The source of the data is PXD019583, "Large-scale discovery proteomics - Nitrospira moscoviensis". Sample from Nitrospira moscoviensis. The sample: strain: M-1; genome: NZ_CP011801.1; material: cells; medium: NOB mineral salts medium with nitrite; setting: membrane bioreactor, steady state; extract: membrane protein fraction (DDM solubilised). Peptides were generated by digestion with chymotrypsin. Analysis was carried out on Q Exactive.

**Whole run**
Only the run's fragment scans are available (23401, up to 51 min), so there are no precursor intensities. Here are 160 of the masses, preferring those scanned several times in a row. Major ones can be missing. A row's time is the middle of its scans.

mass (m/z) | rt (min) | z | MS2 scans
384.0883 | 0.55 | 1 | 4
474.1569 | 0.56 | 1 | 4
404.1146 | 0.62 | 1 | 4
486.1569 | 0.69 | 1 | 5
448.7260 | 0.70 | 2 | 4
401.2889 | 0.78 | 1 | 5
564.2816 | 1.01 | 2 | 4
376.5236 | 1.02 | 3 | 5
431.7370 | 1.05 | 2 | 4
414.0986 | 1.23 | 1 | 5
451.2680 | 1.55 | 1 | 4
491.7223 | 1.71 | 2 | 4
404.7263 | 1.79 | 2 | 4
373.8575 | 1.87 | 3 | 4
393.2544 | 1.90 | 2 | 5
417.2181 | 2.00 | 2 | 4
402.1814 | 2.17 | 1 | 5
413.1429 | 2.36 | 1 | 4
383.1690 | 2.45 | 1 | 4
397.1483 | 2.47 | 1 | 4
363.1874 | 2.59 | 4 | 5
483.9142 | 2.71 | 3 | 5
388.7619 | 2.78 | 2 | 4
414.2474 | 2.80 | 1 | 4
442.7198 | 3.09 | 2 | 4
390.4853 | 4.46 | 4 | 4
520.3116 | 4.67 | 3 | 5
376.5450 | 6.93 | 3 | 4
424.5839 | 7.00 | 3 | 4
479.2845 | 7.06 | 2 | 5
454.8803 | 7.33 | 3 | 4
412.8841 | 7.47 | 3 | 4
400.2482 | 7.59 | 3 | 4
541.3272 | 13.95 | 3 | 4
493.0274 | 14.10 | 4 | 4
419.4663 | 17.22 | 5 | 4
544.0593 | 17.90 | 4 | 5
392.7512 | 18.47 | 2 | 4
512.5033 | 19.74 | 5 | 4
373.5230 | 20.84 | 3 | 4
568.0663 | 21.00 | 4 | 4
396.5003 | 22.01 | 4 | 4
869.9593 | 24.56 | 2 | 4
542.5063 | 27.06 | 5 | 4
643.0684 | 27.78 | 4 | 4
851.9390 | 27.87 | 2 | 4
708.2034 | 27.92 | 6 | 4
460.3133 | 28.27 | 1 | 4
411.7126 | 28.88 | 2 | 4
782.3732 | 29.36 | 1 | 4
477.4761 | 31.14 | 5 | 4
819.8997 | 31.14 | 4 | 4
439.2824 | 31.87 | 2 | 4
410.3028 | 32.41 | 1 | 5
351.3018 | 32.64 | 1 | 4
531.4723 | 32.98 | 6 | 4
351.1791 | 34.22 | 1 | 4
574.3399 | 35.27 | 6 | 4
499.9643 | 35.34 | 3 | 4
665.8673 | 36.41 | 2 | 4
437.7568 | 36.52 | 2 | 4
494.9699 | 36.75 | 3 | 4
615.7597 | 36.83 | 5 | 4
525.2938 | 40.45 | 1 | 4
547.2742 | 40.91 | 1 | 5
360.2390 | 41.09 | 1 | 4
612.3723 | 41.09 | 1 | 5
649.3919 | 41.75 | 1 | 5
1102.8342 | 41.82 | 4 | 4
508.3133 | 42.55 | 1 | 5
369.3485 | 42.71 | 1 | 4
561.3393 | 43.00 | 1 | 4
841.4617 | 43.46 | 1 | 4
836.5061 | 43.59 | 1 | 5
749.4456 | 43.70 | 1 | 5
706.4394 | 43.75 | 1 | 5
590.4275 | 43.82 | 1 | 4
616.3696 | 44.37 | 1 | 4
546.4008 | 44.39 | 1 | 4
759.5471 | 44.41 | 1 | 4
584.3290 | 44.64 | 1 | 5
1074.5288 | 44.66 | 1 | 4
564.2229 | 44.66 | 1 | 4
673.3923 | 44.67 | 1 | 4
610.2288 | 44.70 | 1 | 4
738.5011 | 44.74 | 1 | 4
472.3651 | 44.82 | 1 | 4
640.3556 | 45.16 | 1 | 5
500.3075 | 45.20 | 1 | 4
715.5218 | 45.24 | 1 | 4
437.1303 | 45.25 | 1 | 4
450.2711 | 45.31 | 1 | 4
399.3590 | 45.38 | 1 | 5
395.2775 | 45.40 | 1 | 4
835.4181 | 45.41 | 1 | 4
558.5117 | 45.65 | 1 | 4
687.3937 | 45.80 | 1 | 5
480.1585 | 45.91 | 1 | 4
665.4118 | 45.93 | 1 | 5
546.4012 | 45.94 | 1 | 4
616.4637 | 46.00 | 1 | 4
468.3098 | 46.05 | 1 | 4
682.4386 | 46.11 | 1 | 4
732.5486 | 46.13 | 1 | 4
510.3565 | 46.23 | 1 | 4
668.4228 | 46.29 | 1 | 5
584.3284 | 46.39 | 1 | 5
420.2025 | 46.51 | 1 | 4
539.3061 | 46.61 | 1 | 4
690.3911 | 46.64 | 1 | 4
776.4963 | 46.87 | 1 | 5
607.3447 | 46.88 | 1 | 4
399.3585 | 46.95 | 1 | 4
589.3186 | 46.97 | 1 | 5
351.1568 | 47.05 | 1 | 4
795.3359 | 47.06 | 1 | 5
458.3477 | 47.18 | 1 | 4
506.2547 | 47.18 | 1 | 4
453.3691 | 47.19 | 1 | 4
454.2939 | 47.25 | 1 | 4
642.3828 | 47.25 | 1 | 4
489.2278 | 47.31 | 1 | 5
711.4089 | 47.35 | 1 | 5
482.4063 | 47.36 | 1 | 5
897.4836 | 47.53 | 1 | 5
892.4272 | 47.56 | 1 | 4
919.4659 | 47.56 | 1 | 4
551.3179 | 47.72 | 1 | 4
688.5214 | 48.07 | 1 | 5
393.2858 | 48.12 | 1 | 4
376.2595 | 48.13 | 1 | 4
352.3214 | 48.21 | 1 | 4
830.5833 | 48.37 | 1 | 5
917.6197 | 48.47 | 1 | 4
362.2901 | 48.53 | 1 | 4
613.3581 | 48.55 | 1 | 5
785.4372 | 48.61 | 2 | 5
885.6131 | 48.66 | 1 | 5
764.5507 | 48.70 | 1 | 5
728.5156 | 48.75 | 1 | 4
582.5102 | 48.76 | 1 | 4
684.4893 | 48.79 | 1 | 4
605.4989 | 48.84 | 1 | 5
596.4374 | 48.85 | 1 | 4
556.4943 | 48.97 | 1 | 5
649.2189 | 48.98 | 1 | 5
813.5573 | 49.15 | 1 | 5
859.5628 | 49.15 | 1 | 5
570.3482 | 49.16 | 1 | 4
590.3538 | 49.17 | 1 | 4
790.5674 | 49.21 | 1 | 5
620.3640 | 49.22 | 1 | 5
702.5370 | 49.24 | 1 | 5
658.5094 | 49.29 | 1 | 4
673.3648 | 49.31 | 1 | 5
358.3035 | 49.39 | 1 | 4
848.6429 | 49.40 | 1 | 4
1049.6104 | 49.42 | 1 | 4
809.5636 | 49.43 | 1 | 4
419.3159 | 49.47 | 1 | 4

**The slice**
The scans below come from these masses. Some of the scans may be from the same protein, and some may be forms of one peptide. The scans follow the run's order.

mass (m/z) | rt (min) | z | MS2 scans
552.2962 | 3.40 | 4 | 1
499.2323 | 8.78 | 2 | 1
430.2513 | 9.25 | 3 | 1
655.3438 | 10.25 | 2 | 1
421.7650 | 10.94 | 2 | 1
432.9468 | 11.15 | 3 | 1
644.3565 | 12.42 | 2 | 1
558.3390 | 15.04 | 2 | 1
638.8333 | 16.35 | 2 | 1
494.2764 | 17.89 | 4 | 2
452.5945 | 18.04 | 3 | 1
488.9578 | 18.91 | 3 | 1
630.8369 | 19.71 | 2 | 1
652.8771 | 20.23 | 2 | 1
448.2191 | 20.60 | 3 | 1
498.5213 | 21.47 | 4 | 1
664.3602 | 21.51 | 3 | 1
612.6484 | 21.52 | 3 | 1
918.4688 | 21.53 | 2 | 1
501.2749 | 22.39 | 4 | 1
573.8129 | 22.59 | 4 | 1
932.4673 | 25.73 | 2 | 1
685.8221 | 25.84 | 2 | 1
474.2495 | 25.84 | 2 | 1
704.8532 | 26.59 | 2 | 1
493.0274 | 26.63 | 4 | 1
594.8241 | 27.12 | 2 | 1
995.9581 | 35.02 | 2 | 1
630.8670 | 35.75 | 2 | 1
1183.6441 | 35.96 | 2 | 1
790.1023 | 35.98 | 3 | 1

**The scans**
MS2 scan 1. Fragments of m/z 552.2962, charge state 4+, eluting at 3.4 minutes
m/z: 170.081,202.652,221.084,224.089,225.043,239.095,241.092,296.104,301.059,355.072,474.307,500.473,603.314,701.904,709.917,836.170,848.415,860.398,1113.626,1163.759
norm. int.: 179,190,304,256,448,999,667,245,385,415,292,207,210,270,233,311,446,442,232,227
Ion assignments: no ion series assigned
Proposed peptides: unassigned

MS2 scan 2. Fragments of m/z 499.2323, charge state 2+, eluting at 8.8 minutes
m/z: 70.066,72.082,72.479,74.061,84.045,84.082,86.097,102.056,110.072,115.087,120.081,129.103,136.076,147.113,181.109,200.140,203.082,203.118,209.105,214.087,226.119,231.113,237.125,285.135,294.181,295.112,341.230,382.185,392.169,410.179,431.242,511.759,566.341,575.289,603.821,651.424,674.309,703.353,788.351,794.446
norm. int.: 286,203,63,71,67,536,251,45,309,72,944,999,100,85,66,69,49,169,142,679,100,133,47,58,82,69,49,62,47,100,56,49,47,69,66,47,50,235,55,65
Ion assignments:
- 147.11: y1 +K
- 294.18: y2 +F
- 431.24: y3 +H
- 575.29: y5 +GS
- 703.35: y7 +GA
- 295.11: b2 +FM[Oxidation]
- 129.10: y1-H2O
- 231.11: b2-CH4SO
- 84.08: imm. K-NH3
- 110.07: imm. H
- 120.08: imm. F
Proposed peptides:
1. FM[Oxidation]GAGSHFK (fairly high, 90%)
Source protein: Urate oxidase N-terminal domain-containing protein (NITMOv2_4065, A0A0K2GHX6)

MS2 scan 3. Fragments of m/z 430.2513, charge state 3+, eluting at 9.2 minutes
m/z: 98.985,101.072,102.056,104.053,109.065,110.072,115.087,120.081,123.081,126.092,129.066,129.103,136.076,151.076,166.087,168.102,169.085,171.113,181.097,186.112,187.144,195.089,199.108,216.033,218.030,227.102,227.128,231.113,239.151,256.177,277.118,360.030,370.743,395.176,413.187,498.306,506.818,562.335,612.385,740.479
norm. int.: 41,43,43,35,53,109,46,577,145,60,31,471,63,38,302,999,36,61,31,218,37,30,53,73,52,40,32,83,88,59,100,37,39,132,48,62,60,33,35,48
Ion assignments:
- 166.09: y1 +F
- 256.18: b2 +VR
- 612.39: b5 +VKE
- 740.48: b6 +K
- 370.74: b6 2+
- 498.31: b9 2+ +PTG
- 562.34: b10 2+ +Q
- 277.12: y2-NH3
- 239.15: b2-NH3
- 101.07: imm. Q
- 102.06: imm. E
- 120.08: imm. F
Proposed peptides:
1. VRVKEKPTGQF (high, 99%)
Source protein: Outer membrane protein assembly factor BamA (NITMOv2_3540, A0A0K2GH52)

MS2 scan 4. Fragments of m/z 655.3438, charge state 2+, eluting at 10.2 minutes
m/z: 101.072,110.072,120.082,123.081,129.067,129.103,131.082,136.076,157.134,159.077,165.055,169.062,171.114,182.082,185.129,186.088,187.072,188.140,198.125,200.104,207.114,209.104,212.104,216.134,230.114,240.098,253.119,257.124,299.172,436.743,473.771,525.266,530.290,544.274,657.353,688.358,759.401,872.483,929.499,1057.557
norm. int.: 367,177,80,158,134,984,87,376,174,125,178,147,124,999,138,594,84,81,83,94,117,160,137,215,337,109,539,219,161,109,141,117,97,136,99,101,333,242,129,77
Ion assignments:
- 182.08: y1 +Y
- 253.12: y2 +A
- 216.13: b2 +SK
- 530.29: b5 +KGE
- 688.36: b7 +SA
- 759.40: b8 +A
- 872.48: b9 +L
- 436.74: b9 2+
- 929.50: b10 +G
- 1057.56: b11 +Q
- 198.13: b2-H2O
- 188.14: a2
- 212.10: internal-SAA-H2O
- 230.11: internal-SAA
- 257.12: internal-GQA
- 299.17: internal-LGQ
- 101.07: imm. Q
- 136.08: imm. Y
Proposed peptides:
1. SKKGESAALGQAY (high, 99%)
Source protein: Pyruvate:ferredoxin oxidoreductase epsilon subunit (porE, A0A0K2G8E5)

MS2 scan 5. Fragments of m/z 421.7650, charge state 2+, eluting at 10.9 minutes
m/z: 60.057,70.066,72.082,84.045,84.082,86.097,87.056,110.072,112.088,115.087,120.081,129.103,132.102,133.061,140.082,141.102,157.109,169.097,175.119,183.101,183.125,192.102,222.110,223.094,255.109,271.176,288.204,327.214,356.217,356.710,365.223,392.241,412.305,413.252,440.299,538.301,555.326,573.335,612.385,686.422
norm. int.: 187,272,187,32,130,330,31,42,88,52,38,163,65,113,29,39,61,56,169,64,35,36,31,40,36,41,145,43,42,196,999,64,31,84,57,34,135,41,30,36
Ion assignments:
- 132.10: y1 +L
- 288.20: y2 +R
- 686.42: y6
- 327.21: b3 +RAV
- 440.30: b4 +I
- 555.33: b5 +D
- 356.22: b6 2+ +R
- 271.18: y2-NH3
- 538.30: b5-NH3
- 412.31: a4
- 413.25: parent-NH3 2+
- 72.08: imm. V
- 86.10: imm. L/I
- 112.09: imm. R-NH3
Proposed peptides:
1. RAVIDRL (high, 99%)
Source protein: Small ribosomal subunit protein uS15 (rpsO, A0A0K2GIR7)

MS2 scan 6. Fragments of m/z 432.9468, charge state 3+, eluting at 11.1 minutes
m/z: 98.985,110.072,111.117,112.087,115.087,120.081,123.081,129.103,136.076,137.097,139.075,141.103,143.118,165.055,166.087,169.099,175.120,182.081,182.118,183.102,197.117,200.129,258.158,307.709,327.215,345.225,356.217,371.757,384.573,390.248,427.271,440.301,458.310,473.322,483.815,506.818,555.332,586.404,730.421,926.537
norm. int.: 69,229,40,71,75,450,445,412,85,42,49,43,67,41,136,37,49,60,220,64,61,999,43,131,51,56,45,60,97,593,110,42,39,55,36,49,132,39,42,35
Compared with scan 5, the neutral mass is about 454.30 Da heavier. Recurring here: that scan's b3, b4, b5 and b6 2+. Moved by the same mass: scan 5's y1 to 586.40 (y5 here).
Ion assignments:
- 473.32: y4
- 586.40: y5 +L
- 371.76: y6 2+ +R
- 327.22: b3 +RAV
- 440.30: b4 +I
- 555.33: b5 +D
- 356.22: b6 2+ +R
- 129.10: y1-H2O
- 427.27: parent-NH3 3+
- 112.09: imm. R-NH3
Proposed peptides:
1. RAVIDRLGIRK (fairly high, 90%)
Source protein: Small ribosomal subunit protein uS15 (rpsO, A0A0K2GIR7)

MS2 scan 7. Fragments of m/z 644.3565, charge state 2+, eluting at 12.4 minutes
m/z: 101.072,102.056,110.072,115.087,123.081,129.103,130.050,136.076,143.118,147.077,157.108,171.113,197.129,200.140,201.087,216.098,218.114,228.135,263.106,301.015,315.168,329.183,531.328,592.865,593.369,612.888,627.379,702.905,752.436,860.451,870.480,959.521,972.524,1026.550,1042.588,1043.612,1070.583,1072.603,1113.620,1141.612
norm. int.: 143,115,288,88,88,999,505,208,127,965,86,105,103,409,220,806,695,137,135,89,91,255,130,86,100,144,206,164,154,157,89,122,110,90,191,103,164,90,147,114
Ion assignments:
- 147.08: y1 +Q
- 218.11: y2 +A
- 860.45: y8
- 959.52: y9 +V
- 1072.60: y10 +L
- 216.10: b2 +TN
- 329.18: b3 +L
- 870.48: b8
- 1070.58: b10 +TV
- 1141.61: b11 +A
- 130.05: y1-NH3
- 201.09: y2-NH3
- 143.12: internal-VA-CO
- 171.11: internal-VA
- 200.14: internal-NL-CO
- 228.14: internal-NL
- 101.07: imm. Q
Proposed peptides:
1. TNLVARSQTVAQ (high, 99%)
Source protein: Putative general secretion pathway protein D (NITMOv2_4575, A0A0K2GJ26)

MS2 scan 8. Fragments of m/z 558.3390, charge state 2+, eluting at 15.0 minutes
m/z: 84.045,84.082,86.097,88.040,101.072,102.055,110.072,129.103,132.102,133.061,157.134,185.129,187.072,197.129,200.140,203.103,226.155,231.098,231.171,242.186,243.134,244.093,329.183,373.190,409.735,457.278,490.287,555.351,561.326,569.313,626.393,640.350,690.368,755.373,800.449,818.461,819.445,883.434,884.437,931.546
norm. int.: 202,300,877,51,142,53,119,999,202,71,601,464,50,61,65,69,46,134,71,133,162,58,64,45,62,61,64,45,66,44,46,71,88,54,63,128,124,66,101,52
Ion assignments:
- 132.10: y1 +L
- 490.29: y4 +KTE
- 561.33: y5 +A
- 690.37: y6 +E
- 818.46: y7 +K
- 409.74: y7 2+
- 931.55: y8 +L
- 185.13: b2 +AL
- 555.35: b5 +LKE
- 626.39: b6 +A
- 243.13: y2-H2O
- 800.45: y7-H2O
- 157.13: a2
- 200.14: internal-AK
- 203.10: internal-TE-CO
- 231.10: internal-TE
- 242.19: internal-LK
- 329.18: internal-KEA
- 457.28: internal-KEAK
- 84.05: imm. E-H2O
- 84.08: imm. K-NH3
- 86.10: imm. L/I
- 102.06: imm. E
Proposed peptides:
1. ALLKEAKTEL (high, 99%)
Source protein: Small ribosomal subunit protein uS15 (rpsO, A0A0K2GIR7)

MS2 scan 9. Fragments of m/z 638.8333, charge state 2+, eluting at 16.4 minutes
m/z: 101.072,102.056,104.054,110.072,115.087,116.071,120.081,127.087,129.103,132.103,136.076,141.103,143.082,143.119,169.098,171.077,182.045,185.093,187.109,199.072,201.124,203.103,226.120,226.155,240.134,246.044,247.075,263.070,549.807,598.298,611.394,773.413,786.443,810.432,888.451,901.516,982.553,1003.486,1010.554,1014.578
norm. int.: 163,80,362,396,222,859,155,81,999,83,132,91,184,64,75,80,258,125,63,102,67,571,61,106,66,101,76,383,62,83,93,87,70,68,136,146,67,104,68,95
Ion assignments:
- 116.07: y1 +P
- 203.10: y2 +S
- 773.41: y7
- 901.52: y8 +K
- 1014.58: y9 +I
- 263.07: b2 +DM[Oxidation]
- 888.45: b7
- 185.09: y2-H2O
- 199.07: b2-CH4SO
- 104.05: imm. M
Proposed peptides:
1. DM[Oxidation]IKDRISVSP (high, 99%)
Source protein: Uncharacterized protein (NITMOv2_0954, A0A0K2G8V4)

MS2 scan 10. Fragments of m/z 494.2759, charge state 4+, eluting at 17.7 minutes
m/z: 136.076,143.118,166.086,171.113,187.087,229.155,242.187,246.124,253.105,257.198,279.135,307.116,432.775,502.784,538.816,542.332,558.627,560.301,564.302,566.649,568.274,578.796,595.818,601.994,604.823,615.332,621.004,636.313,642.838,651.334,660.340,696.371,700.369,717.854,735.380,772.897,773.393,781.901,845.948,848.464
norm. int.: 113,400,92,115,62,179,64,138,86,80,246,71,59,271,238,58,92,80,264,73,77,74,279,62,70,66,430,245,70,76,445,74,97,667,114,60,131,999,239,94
Ion assignments:
- 279.14: y2 +PY
- 636.31: y5 +SNR
- 735.38: y6 +V
- 848.46: y7 +I
- 502.78: y8 2+ +R
- 560.30: y9 2+ +D
- 595.82: y10 2+ +A
- 660.34: y11 2+ +E
- 717.85: y12 2+ +D
- 781.90: y13 2+ +K
- 845.95: y14 2+ +K
- 564.30: y14 3+
- 601.99: y15 3+ +L
- 621.00: y16 3+ +G
- 171.11: b2 +LG
- 651.33: y11-H2O 2+
- 772.90: y13-H2O 2+
- 773.39: y13-NH3 2+
- 143.12: a2
- 242.19: internal-LK
- 257.20: internal-KK
- 136.08: imm. Y
Proposed peptides:
1. LGLKKDEADRIVSNRPY (high, 99%)
Source protein: Uncharacterized protein (NITMOv2_0954, A0A0K2G8V4)

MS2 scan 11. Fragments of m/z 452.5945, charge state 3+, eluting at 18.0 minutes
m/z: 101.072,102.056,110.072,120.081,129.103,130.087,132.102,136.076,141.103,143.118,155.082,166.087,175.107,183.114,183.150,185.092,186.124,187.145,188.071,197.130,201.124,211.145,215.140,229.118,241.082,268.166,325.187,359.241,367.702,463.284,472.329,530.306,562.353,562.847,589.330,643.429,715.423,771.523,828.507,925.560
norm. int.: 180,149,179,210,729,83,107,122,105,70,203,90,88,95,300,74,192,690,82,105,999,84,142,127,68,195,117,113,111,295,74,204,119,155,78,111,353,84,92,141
Ion assignments:
- 132.10: y1 +L
- 530.31: y5
- 715.42: y7 +GK
- 828.51: y8 +I
- 925.56: y9 +P
- 463.28: y9 2+
- 229.12: b2 +DL
- 201.12: a2
- 268.17: internal-PIG
- 101.07: imm. Q
Proposed peptides:
1. DLTTPIGKGQRGL (high, 99%)
Source protein: Transcription termination factor Rho (rho, A0A0K2G8R5)

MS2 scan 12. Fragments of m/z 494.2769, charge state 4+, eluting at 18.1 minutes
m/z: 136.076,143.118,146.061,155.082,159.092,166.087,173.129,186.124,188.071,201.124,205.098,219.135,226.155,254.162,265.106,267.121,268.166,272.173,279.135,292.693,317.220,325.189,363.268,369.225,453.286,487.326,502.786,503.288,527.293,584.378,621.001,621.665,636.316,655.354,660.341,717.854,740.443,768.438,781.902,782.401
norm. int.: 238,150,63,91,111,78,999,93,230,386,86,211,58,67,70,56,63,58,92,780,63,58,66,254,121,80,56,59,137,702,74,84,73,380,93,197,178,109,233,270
Same precursor as scan 10 and at about the same time. Shared peaks include that scan's y2, y5, y8 2+, y11 2+, y12 2+, y13 2+ and y16 3+.
Ion assignments:
- 279.14: y2 +PY
- 636.32: y5 +SNR
- 502.79: y8 2+ +RIV
- 660.34: y11 2+ +EAD
- 717.85: y12 2+ +D
- 781.90: y13 2+ +K
- 621.00: y16 3+ +GLK
- 143.12: a2
- 136.08: imm. Y
- 503.29: y8 2+ isotope
- 782.40: y13 2+ isotope
Proposed peptides:
1. LGLKKDEADRIVSNRPY (fairly high, 90%)
Source protein: Uncharacterized protein (NITMOv2_0954, A0A0K2G8V4)

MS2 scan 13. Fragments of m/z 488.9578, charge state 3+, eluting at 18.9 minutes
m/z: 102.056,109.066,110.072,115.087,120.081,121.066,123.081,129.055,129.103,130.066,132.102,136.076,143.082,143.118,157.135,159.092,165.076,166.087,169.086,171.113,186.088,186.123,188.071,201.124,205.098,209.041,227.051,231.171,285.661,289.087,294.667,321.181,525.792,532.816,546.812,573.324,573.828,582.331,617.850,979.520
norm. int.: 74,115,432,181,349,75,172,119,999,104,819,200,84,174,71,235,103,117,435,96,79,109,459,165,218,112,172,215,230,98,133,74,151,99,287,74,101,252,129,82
Ion assignments:
- 132.10: y1 +L
- 231.17: y2 +V
- 546.81: b10 2+
- 582.33: b11 2+ +A
- 617.85: b12 2+ +A
- 573.32: b11-H2O 2+
- 110.07: imm. H
- 573.83: b11-H2O 2+ isotope
Proposed peptides:
1. KLKHANATDLAAVL (fairly high, 90%)
Source protein: Putative general secretion pathway protein D (NITMOv2_4575, A0A0K2GJ26)

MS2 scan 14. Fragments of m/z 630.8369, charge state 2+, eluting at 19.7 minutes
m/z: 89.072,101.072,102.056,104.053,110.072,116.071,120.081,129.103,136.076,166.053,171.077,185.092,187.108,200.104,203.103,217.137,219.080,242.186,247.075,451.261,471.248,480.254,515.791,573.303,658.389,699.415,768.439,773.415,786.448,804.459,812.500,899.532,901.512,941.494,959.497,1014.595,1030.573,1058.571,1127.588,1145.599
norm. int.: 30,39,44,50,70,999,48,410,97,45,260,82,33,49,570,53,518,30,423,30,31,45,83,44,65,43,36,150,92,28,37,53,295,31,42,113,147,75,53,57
Compared with scan 9, the neutral mass is about 15.99 Da lighter. Shared peaks include that scan's y1, y2, y7, y8 and y9. Moved by the same mass: scan 9's b2 to 247.08.
Ion assignments:
- 116.07: y1 +P
- 203.10: y2 +S
- 658.39: y6
- 773.42: y7 +D
- 901.51: y8 +K
- 451.26: y8 2+
- 1014.60: y9 +I
- 247.08: b2 +DM
- 959.50: b8
- 480.25: b8 2+
- 1058.57: b9 +V
- 1145.60: b10 +S
- 573.30: b10 2+
- 185.09: y2-H2O
- 941.49: b8-H2O
- 471.25: b8-H2O 2+
- 1127.59: b10-H2O
- 219.08: a2
- 1030.57: a9
- 187.11: internal-SV
- 242.19: internal-IK
- 104.05: imm. M
Proposed peptides:
1. DMIKDRISVSP (high, 99%)
Source protein: Uncharacterized protein (NITMOv2_0954, A0A0K2G8V4)

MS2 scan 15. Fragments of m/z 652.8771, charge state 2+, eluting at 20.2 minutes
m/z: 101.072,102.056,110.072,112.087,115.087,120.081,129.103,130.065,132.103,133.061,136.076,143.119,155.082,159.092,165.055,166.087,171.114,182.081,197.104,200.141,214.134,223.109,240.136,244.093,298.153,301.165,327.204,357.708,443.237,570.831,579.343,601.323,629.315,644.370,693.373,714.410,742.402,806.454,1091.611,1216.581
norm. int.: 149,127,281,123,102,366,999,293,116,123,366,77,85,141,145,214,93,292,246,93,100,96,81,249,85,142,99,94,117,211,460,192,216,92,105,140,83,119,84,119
Ion assignments:
- 166.09: y1 +F
- 693.37: y6
- 806.45: y7 +L
- 1091.61: y10 +TAL
- 214.13: b2 +GR
- 197.10: b2-NH3
- 298.15: b3-NH3
- 644.37: parent-NH3 2+
- 112.09: imm. R-NH3
- 120.08: imm. F
Proposed peptides:
1. GRTALLASRVNF (fairly high, 90%)
Source protein: Urate oxidase N-terminal domain-containing protein (NITMOv2_4065, A0A0K2GHX6)

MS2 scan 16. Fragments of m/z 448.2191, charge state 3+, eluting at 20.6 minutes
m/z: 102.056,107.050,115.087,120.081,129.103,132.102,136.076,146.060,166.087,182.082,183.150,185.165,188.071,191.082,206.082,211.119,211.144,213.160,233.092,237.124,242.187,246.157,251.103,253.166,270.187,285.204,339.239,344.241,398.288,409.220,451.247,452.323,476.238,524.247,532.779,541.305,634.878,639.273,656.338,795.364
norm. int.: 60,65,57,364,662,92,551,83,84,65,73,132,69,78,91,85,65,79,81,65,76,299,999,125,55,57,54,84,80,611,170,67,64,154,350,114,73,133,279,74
Ion assignments:
- 182.08: y1 +Y
- 409.22: y3 +AR
- 524.25: y4 +D
- 639.27: y5 +D
- 795.36: y7 +GV
- 476.24: y8 2+ +R
- 532.78: y9 2+ +L
- 251.10: a2
- 136.08: imm. Y
Proposed peptides:
1. DYLRGVDDARY (high, 99%)
Source protein: Small ribosomal subunit protein uS15 (rpsO, A0A0K2GIR7)

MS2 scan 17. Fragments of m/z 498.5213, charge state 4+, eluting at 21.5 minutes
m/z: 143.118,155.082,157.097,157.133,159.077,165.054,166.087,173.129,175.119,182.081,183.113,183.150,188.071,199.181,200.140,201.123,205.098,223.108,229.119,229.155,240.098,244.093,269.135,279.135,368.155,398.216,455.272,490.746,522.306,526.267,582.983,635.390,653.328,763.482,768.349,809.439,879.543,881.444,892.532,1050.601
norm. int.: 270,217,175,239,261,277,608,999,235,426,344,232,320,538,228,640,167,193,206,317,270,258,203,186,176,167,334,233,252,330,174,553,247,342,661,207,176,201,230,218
Ion assignments:
- 182.08: y1 +Y
- 522.31: y4 +RLA
- 635.39: y5 +I
- 763.48: y6 +K
- 892.53: y7 +E
- 1050.60: y9 +SA
- 229.12: b2 +LD
- 809.44: y14-NH3 2+
- 201.12: a2
Proposed peptides:
1. LDQQQAKESAEKIRLAY (fairly high, 90%)
Source protein: Outer membrane protein assembly factor BamA (NITMOv2_3540, A0A0K2GH52)

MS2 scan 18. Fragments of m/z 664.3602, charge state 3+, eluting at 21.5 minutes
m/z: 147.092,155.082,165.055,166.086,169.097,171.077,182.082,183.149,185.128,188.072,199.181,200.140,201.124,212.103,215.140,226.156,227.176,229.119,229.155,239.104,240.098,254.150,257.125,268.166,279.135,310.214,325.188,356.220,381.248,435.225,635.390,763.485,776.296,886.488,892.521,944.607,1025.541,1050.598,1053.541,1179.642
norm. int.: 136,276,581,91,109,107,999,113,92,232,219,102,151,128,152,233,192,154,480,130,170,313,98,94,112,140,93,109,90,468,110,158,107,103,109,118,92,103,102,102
Same neutral mass as scan 17, at another charge and at about the same time. Shared peaks include that scan's b2, y1, y5, y6, y7 and y9.
Ion assignments:
- 182.08: y1 +Y
- 635.39: y5
- 763.49: y6 +K
- 892.52: y7 +E
- 1050.60: y9 +SA
- 1179.64: y10 +E
- 229.12: b2 +LD
- 201.12: a2
Proposed peptides:
1. LDQQQAKESAEKIRLAY (fairly high, 90%)
Source protein: Outer membrane protein assembly factor BamA (NITMOv2_3540, A0A0K2GH52)

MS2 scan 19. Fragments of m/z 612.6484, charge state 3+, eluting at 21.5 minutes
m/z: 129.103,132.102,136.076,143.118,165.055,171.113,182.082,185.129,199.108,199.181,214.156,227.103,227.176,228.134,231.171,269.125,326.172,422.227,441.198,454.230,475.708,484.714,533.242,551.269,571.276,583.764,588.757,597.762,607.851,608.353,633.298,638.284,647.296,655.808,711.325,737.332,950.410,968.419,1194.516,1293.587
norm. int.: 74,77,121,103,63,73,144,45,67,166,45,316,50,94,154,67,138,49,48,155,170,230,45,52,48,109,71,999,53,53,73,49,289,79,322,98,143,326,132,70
Ion assignments:
- 132.10: y1 +L
- 231.17: y2 +V
- 422.23: b3 +RQH
- 551.27: b4 +E
- 737.33: b6 +AD
- 441.20: b8 2+ +SG
- 968.42: b9 +S
- 484.71: b9 2+
- 533.24: b10 2+ +P
- 1194.52: b11 +E
- 597.76: b11 2+
- 1293.59: b12 +V
- 647.30: b12 2+
- 711.33: b13 2+ +Q
- 950.41: b9-H2O
- 475.71: b9-H2O 2+
- 588.76: b11-H2O 2+
- 143.12: internal-AV-CO
- 171.11: internal-AV
- 185.13: internal-IA
- 199.11: internal-PE-CO
- 227.10: internal-PE
- 228.13: internal-VQ
- 326.17: internal-PEV
- 454.23: internal-PEVQ
Proposed peptides:
1. RQHEADSGSPEVQIAVL (high, 99%)
Source protein: Small ribosomal subunit protein uS15 (rpsO, A0A0K2GIR7)

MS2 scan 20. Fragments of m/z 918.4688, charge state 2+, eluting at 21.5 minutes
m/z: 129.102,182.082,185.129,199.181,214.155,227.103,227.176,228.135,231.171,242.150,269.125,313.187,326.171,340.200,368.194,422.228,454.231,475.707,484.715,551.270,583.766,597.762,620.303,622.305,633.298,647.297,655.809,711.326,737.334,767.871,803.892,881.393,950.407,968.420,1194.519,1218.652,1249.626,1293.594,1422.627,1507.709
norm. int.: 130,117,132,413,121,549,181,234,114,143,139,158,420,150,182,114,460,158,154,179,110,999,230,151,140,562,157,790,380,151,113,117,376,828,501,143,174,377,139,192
Same neutral mass as scan 19, at another charge and at about the same time. Recurring here: scan 19's b9, b9 2+, b11, b11 2+, b12, b12 2+, b13 2+ and y2.
Ion assignments:
- 231.17: y2 +VL
- 422.23: b3 +RQH
- 551.27: b4 +E
- 622.31: b5 +A
- 737.33: b6 +D
- 881.39: b8 +SG
- 968.42: b9 +S
- 484.72: b9 2+
- 1194.52: b11 +PE
- 597.76: b11 2+
- 1293.59: b12 +V
- 647.30: b12 2+
- 711.33: b13 2+ +Q
- 767.87: b14 2+ +I
- 950.41: b9-H2O
- 475.71: b9-H2O 2+
- 185.13: internal-IA
- 214.16: internal-QI-CO
- 227.10: internal-PE
- 228.14: internal-VQ
- 242.15: internal-QI
- 313.19: internal-QIA
- 326.17: internal-PEV
- 454.23: internal-PEVQ
Proposed peptides:
1. RQHEADSGSPEVQIAVL (high, 99%)
Source protein: Small ribosomal subunit protein uS15 (rpsO, A0A0K2GIR7)

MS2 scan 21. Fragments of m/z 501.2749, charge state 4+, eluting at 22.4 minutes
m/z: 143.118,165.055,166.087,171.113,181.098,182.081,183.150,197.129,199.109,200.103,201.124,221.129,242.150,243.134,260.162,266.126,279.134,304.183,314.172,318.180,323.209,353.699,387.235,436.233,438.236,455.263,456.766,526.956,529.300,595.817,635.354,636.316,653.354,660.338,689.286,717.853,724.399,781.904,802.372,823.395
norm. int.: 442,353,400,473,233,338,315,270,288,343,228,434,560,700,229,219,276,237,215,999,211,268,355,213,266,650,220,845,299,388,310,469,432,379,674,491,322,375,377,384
Relative to scan 12, this peptide measures about 27.99 Da heavier. Shared peaks include scan 12's y2, y5, y11 2+, y12 2+ and y13 2+.
Ion assignments:
- 182.08: y1 +Y
- 279.13: y2 +P
- 636.32: y5 +SNR
- 595.82: y10 2+
- 660.34: y11 2+ +E
- 717.85: y12 2+ +D
- 781.90: y13 2+ +K
- 199.11: b2 +[Formyl]-LG
- 181.10: b2-H2O
- 171.11: a2
Proposed peptides:
1. [Formyl]-LGLKKDEADRIVSNRPY (medium, 80%)
Source protein: Uncharacterized protein (NITMOv2_0954, A0A0K2G8V4), if the peptide is right

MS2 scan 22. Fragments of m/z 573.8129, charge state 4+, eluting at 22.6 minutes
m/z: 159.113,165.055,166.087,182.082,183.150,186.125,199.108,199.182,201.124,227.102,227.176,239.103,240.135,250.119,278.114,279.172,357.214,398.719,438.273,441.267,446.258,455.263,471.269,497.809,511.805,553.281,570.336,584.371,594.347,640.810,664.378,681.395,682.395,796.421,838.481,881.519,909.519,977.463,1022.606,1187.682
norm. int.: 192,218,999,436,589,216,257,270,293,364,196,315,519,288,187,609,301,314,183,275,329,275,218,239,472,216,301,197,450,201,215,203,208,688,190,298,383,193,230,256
Ion assignments:
- 166.09: y1 +F
- 279.17: y2 +L
- 1187.68: y10
- 594.35: y10 2+
- 357.21: b3 +KVE
- 553.28: b9 2+
- 681.40: b6-NH3
- 471.27: internal-ARDK
Proposed peptides:
1. KVEKVNYEDPEVARDKILF (fairly high, 90%)
Source protein: Transcription termination factor Rho (rho, A0A0K2G8R5)

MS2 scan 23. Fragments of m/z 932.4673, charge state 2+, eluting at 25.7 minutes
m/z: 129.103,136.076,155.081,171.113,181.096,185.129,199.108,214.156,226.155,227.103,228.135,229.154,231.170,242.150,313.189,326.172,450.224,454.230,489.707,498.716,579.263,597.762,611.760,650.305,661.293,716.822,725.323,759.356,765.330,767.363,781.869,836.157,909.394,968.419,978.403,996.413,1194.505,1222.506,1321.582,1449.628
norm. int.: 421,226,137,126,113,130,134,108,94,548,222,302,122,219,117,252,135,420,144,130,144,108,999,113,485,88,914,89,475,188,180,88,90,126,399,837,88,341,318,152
Compared with scan 19, the neutral mass is about 28.00 Da heavier. Recurring here: that scan's y2. Moved by the same mass, divided by the ion's charge: that scan's b3 to 450.22, b4 to 579.26, b6 to 765.33, b9 to 996.41, b9 2+ to 498.72.
Ion assignments:
- 231.17: y2 +VL
- 450.22: b3 +[Formyl]-RQH
- 579.26: b4 +E
- 650.31: b5 +A
- 765.33: b6 +D
- 909.39: b8 +SG
- 996.41: b9 +S
- 498.72: b9 2+
- 1222.51: b11 +PE
- 611.76: b11 2+
- 1321.58: b12 +V
- 661.29: b12 2+
- 1449.63: b13 +Q
- 725.32: b13 2+
- 781.87: b14 2+ +I
- 978.40: b9-H2O
- 489.71: b9-H2O 2+
- 968.42: a9
- 171.11: internal-AV
- 185.13: internal-IA
- 199.11: internal-PE-CO
- 214.16: internal-QI-CO
- 227.10: internal-PE
- 228.14: internal-VQ
- 242.15: internal-QI
- 313.19: internal-QIA
- 326.17: internal-PEV
- 454.23: internal-PEVQ
Proposed peptides:
1. [Formyl]-RQHEADSGSPEVQIAVL (medium, 75%)
Source protein: Small ribosomal subunit protein uS15 (rpsO, A0A0K2GIR7), if the peptide is right

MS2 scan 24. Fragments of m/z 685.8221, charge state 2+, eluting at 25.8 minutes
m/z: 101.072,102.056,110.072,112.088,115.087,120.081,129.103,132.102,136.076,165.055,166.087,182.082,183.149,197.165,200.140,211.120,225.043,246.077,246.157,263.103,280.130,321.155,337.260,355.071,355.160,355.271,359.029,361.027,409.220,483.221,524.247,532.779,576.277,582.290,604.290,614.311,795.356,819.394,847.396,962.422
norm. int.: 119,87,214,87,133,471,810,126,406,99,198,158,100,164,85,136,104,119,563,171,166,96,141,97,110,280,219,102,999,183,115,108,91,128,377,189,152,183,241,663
Relative to scan 16, this peptide measures about 27.99 Da heavier. The peaks in common include scan 16's y1, y3, y4 and y9 2+.
Ion assignments:
- 182.08: y1 +Y
- 409.22: y3 +AR
- 524.25: y4 +D
- 532.78: y9 2+
- 614.31: y10 2+ +Y
- 576.28: b4
- 847.40: b7 +GVD
- 962.42: b8 +D
- 321.16: y2-NH3
- 112.09: imm. R-NH3
- 136.08: imm. Y
Proposed peptides:
1. [Formyl]-DYLRGVDDARY (medium, 80%)
Source protein: Small ribosomal subunit protein uS15 (rpsO, A0A0K2GIR7), if the peptide is right

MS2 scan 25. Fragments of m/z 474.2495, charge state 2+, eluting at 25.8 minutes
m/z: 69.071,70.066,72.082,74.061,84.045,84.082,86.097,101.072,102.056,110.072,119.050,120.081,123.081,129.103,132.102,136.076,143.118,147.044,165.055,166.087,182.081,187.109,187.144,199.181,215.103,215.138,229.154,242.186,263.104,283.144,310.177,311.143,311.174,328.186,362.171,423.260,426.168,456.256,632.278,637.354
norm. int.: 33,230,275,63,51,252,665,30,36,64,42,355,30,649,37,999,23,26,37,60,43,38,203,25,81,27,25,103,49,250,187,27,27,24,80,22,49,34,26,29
Ion assignments:
- 182.08: y1 +Y
- 310.18: y2 +K
- 423.26: y3 +I
- 637.35: y5 +DV
- 311.14: b2 +YF
- 426.17: b3 +D
- 283.14: a2
- 187.11: internal-DV-CO
- 215.10: internal-DV
- 242.19: internal-IK
- 263.10: internal-FD
- 328.19: internal-DVI
- 362.17: internal-FDV
- 72.08: imm. V
- 84.08: imm. K-NH3
- 86.10: imm. L/I
- 120.08: imm. F
- 136.08: imm. Y
Proposed peptides:
1. YFDVIKY (high, 99%)
Source protein: Outer membrane protein assembly factor BamA (NITMOv2_3540, A0A0K2GH52)

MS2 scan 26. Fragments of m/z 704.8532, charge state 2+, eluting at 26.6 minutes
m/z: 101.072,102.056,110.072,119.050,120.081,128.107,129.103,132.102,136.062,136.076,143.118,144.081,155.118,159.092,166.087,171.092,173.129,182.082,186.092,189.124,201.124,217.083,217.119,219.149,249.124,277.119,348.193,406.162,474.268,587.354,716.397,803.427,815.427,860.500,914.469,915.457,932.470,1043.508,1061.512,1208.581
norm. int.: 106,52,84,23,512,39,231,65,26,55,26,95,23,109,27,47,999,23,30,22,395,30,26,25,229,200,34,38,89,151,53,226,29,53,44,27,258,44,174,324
Ion assignments:
- 132.10: y1 +L
- 189.12: y2 +G
- 474.27: y4 +RE
- 587.35: y5 +L
- 716.40: y6 +E
- 803.43: y7 +S
- 932.47: y8 +E
- 1061.51: y9 +E
- 1208.58: y10 +F
- 201.12: b2 +TV
- 348.19: b3 +F
- 1043.51: y9-H2O
- 173.13: a2
- 217.08: internal-ES
- 249.12: internal-FE-CO
- 277.12: internal-FE
- 406.16: internal-FEE
- 102.06: imm. E
- 120.08: imm. F
Proposed peptides:
1. TVFEESELREGL (high, 99%)
Source protein: Outer membrane protein assembly factor BamA (NITMOv2_3540, A0A0K2GH52)

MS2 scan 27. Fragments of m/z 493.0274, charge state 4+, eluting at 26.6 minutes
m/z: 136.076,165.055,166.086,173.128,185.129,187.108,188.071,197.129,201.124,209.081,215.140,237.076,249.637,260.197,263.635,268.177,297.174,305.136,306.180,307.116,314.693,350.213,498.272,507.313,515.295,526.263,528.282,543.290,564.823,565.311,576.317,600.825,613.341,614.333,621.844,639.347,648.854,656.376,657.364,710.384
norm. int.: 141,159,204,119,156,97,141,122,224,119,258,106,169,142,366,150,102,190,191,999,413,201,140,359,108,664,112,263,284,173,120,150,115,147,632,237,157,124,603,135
Ion assignments:
- 507.31: y8 2+
- 564.82: y9 2+ +D
- 621.84: y10 2+ +N
- 657.36: y11 2+ +A
- 614.33: y15 3+
- 543.29: b4
- 656.38: b5 +L
- 528.28: b9 2+
- 613.34: b15 3+
- 648.85: y11-NH3 2+
- 268.18: b2-NH3
- 526.26: b4-NH3
- 263.64: b4-NH3 2+
- 639.35: b5-NH3
- 710.38: b6-NH3
- 515.30: a4
- 185.13: internal-LA
Proposed peptides:
1. KREELANDVERIREVL (high, 99%)
Source protein: Outer membrane protein assembly factor BamA (NITMOv2_3540, A0A0K2GH52)

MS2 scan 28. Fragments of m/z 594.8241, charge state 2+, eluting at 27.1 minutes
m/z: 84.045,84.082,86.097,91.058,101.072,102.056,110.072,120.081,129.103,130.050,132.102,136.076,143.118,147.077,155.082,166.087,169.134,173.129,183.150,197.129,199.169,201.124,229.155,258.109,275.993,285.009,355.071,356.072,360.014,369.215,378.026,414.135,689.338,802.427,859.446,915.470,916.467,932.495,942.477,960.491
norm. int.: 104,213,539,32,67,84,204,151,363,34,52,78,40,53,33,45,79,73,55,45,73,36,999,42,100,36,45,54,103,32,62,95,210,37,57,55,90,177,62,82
Ion assignments:
- 132.10: y1 +L
- 229.16: y2 +P
- 689.34: b7
- 802.43: b8 +L
- 859.45: b9 +G
- 960.49: b10 +T
- 369.22: y4-H2O
- 942.48: b10-H2O
- 932.50: a10
- 86.10: imm. L/I
- 120.08: imm. F
Proposed peptides:
1. RVGGGFDLGTPL (fairly high, 90%)
Source protein: Outer membrane protein assembly factor BamA (NITMOv2_3540, A0A0K2GH52)

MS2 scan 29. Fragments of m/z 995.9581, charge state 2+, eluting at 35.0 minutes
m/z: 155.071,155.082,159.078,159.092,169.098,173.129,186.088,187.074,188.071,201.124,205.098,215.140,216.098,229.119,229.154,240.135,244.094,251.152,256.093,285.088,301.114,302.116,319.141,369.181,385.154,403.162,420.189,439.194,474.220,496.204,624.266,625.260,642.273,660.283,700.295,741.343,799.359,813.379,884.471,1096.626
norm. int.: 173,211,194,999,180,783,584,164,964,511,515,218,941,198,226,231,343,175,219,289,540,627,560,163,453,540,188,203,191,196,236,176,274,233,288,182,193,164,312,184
Ion assignments:
- 205.10: y1 +W
- 319.14: y2 +N
- 420.19: y3 +T
- 201.12: b2 +SL
- 474.22: b5 +GTD
- 660.28: b7 +GE
- 302.12: y2-NH3
- 403.16: y3-NH3
- 240.14: b3-H2O
- 642.27: b7-H2O
- 741.34: b8-H2O
- 173.13: a2
- 159.08: internal-GT
- 186.09: internal-NA
- 187.07: internal-GE
- 215.14: internal-IT
- 216.10: internal-TN
- 229.12: internal-EV
- 244.09: internal-GGE
- 301.11: internal-NAD
- 159.09: imm. W
Proposed peptides:
1. SLGTDGEVGGEGVNADITNW (fairly high, 90%)
Source protein: Type II secretion system core protein G (gspG, A0A0K2GCE2)

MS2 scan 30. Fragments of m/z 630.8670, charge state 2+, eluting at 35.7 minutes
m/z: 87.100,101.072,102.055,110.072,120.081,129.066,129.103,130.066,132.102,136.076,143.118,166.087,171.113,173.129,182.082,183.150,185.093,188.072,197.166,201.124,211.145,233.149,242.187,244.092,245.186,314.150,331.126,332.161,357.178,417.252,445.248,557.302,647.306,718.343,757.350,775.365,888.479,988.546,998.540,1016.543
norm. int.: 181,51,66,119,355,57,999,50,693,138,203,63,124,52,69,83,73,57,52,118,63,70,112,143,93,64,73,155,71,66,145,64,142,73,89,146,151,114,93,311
Ion assignments:
- 132.10: y1 +L
- 245.19: y2 +I
- 242.19: b2 +KL
- 888.48: b8
- 1016.54: b10 +AG
- 998.54: b10-H2O
- 988.55: a10
- 244.09: internal-DAG
- 314.15: internal-PSF-H2O
- 331.13: internal-SDAG
- 332.16: internal-PSF
- 357.18: internal-DAGI
- 445.25: internal-LPSF
- 647.31: internal-PSFLSD
- 120.08: imm. F
Proposed peptides:
1. KLPSFLSDAGIL (fairly high, 90%)
Source protein: Outer membrane protein assembly factor BamA (NITMOv2_3540, A0A0K2GH52)

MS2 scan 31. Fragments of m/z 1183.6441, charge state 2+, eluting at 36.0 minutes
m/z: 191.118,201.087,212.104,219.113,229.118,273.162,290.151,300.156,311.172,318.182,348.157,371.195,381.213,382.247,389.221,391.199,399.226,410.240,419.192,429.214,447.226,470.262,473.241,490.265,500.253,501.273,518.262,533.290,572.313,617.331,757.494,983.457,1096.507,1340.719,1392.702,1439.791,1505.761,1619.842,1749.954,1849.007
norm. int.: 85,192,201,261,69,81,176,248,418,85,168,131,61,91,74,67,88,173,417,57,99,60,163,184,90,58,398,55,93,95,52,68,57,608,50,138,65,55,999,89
Ion assignments:
- 757.49: y7
- 1340.72: y12
- 1439.79: y13 +V
- 1749.95: y16 +PNV
- 1849.01: y17 +V
- 219.11: b2 +AF
- 290.15: b3 +A
- 419.19: b4 +E
- 518.26: b5 +V
- 617.33: b6 +V
- 500.25: b5-H2O
- 191.12: a2
- 391.20: a4
- 490.27: a5
- 201.09: internal-AE
- 212.10: internal-PN
- 229.12: internal-EV
- 300.16: internal-AEV
- 311.17: internal-VPN
- 348.16: internal-FAE
- 399.23: internal-AEVV
- 410.24: internal-VVPN
- 447.23: internal-FAEV
Proposed peptides:
1. AFAEVVPNVVPNNEERTAAIIL (fairly high, 90%)
Source protein: Outer membrane protein assembly factor BamA (NITMOv2_3540, A0A0K2GH52)

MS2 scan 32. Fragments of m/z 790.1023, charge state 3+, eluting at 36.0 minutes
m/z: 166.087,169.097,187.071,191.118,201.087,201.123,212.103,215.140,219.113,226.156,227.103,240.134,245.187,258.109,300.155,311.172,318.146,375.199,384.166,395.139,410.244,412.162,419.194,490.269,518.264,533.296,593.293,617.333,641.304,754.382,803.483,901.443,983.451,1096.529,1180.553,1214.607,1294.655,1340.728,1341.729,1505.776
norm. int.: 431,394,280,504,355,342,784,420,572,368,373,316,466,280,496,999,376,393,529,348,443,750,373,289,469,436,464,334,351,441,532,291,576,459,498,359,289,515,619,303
Ion assignments:
- 245.19: y2 +IL
- 1340.73: y12
- 219.11: b2 +AF
- 419.19: b4 +AE
- 518.26: b5 +V
- 617.33: b6 +V
- 191.12: a2
- 490.27: a5
- 1341.73: y12 isotope
Proposed peptides:
1. AFAEVVPNVVPNNEERTAAIIL as its M+2 isotope (fairly high, 90%)
Source protein: Outer membrane protein assembly factor BamA (NITMOv2_3540, A0A0K2GH52)

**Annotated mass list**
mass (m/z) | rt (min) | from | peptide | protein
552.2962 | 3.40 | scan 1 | not assigned | -
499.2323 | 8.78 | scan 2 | FM[Oxidation]GAGSHFK | Urate oxidase N-terminal domain-containing protein (A0A0K2GHX6)
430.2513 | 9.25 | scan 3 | VRVKEKPTGQF | Outer membrane protein assembly factor BamA (A0A0K2GH52)
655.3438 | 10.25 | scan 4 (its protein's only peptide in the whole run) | SKKGESAALGQAY | porE (rests on one peptide)
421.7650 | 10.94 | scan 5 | RAVIDRL | rpsO
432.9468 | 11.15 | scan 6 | RAVIDRLGIRK | rpsO
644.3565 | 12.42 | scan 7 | TNLVARSQTVAQ | Putative general secretion pathway protein D (A0A0K2GJ26)
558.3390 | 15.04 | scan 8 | ALLKEAKTEL | rpsO
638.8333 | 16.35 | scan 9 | DM[Oxidation]IKDRISVSP | Uncharacterized protein (A0A0K2G8V4)
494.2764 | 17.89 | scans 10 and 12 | LGLKKDEADRIVSNRPY | Uncharacterized protein (A0A0K2G8V4)
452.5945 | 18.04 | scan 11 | DLTTPIGKGQRGL | rho
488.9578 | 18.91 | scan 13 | KLKHANATDLAAVL | Putative general secretion pathway protein D (A0A0K2GJ26)
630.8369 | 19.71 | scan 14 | DMIKDRISVSP | Uncharacterized protein (A0A0K2G8V4)
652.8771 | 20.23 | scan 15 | GRTALLASRVNF | Urate oxidase N-terminal domain-containing protein (A0A0K2GHX6)
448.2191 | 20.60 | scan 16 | DYLRGVDDARY | rpsO
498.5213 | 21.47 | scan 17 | LDQQQAKESAEKIRLAY | Outer membrane protein assembly factor BamA (A0A0K2GH52)
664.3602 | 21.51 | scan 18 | LDQQQAKESAEKIRLAY | Outer membrane protein assembly factor BamA (A0A0K2GH52)
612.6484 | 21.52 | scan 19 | RQHEADSGSPEVQIAVL | rpsO
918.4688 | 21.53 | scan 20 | RQHEADSGSPEVQIAVL | rpsO
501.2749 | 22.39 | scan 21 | [Formyl]-LGLKKDEADRIVSNRPY (uncertain) | Uncharacterized protein (A0A0K2G8V4), if the peptide is right
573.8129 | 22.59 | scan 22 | KVEKVNYEDPEVARDKILF | rho
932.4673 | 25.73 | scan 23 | [Formyl]-RQHEADSGSPEVQIAVL (uncertain) | rpsO, if the peptide is right
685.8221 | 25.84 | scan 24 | [Formyl]-DYLRGVDDARY (uncertain) | rpsO, if the peptide is right
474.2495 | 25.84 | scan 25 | YFDVIKY | Outer membrane protein assembly factor BamA (A0A0K2GH52)
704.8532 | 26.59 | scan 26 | TVFEESELREGL | Outer membrane protein assembly factor BamA (A0A0K2GH52)
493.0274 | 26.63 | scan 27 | KREELANDVERIREVL | Outer membrane protein assembly factor BamA (A0A0K2GH52)
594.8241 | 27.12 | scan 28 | RVGGGFDLGTPL | Outer membrane protein assembly factor BamA (A0A0K2GH52)
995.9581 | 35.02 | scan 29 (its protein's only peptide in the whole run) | SLGTDGEVGGEGVNADITNW | gspG (rests on one peptide)
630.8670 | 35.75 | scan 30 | KLPSFLSDAGIL | Outer membrane protein assembly factor BamA (A0A0K2GH52)
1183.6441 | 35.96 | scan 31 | AFAEVVPNVVPNNEERTAAIIL | Outer membrane protein assembly factor BamA (A0A0K2GH52)
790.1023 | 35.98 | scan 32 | AFAEVVPNVVPNNEERTAAIIL as its M+2 isotope | Outer membrane protein assembly factor BamA (A0A0K2GH52)

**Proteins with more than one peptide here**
- Scans 2 and 15: 2 peptides of Urate oxidase N-terminal domain-containing protein (NITMOv2_4065, A0A0K2GHX6). These scans cover residues 167-178 and 187-195 of its 195 residues.
- Scans 3, 17, 18, 25, 26, 27, 28, 30, 31 and 32: 8 peptides of Outer membrane protein assembly factor BamA (NITMOv2_3540, A0A0K2GH52). These scans cover residues 144-160, 232-259, 306-317, 347-368, 443-453, 605-616 and 627-633 of its 780 residues.
- Scans 5, 6, 8, 16, 19 and 20: 5 peptides of Small ribosomal subunit protein uS15 (rpsO, A0A0K2GIR7). These scans cover residues 2-11, 16-32 and 68-89 of its 89 residues. Scans 23 and 24 may belong here too.
- Scans 7 and 13: 2 peptides of Putative general secretion pathway protein D (NITMOv2_4575, A0A0K2GJ26). These scans cover residues 178-203 of its 567 residues.
- Scans 9, 10, 12 and 14: 2 peptides of Uncharacterized protein (NITMOv2_0954, A0A0K2G8V4). These scans cover residues 185-201 and 219-229 of its 229 residues. Scan 21 may belong here too.
- Scans 11 and 22: 2 peptides of Transcription termination factor Rho (rho, A0A0K2G8R5). These scans cover residues 123-141 and 168-180 of its 423 residues.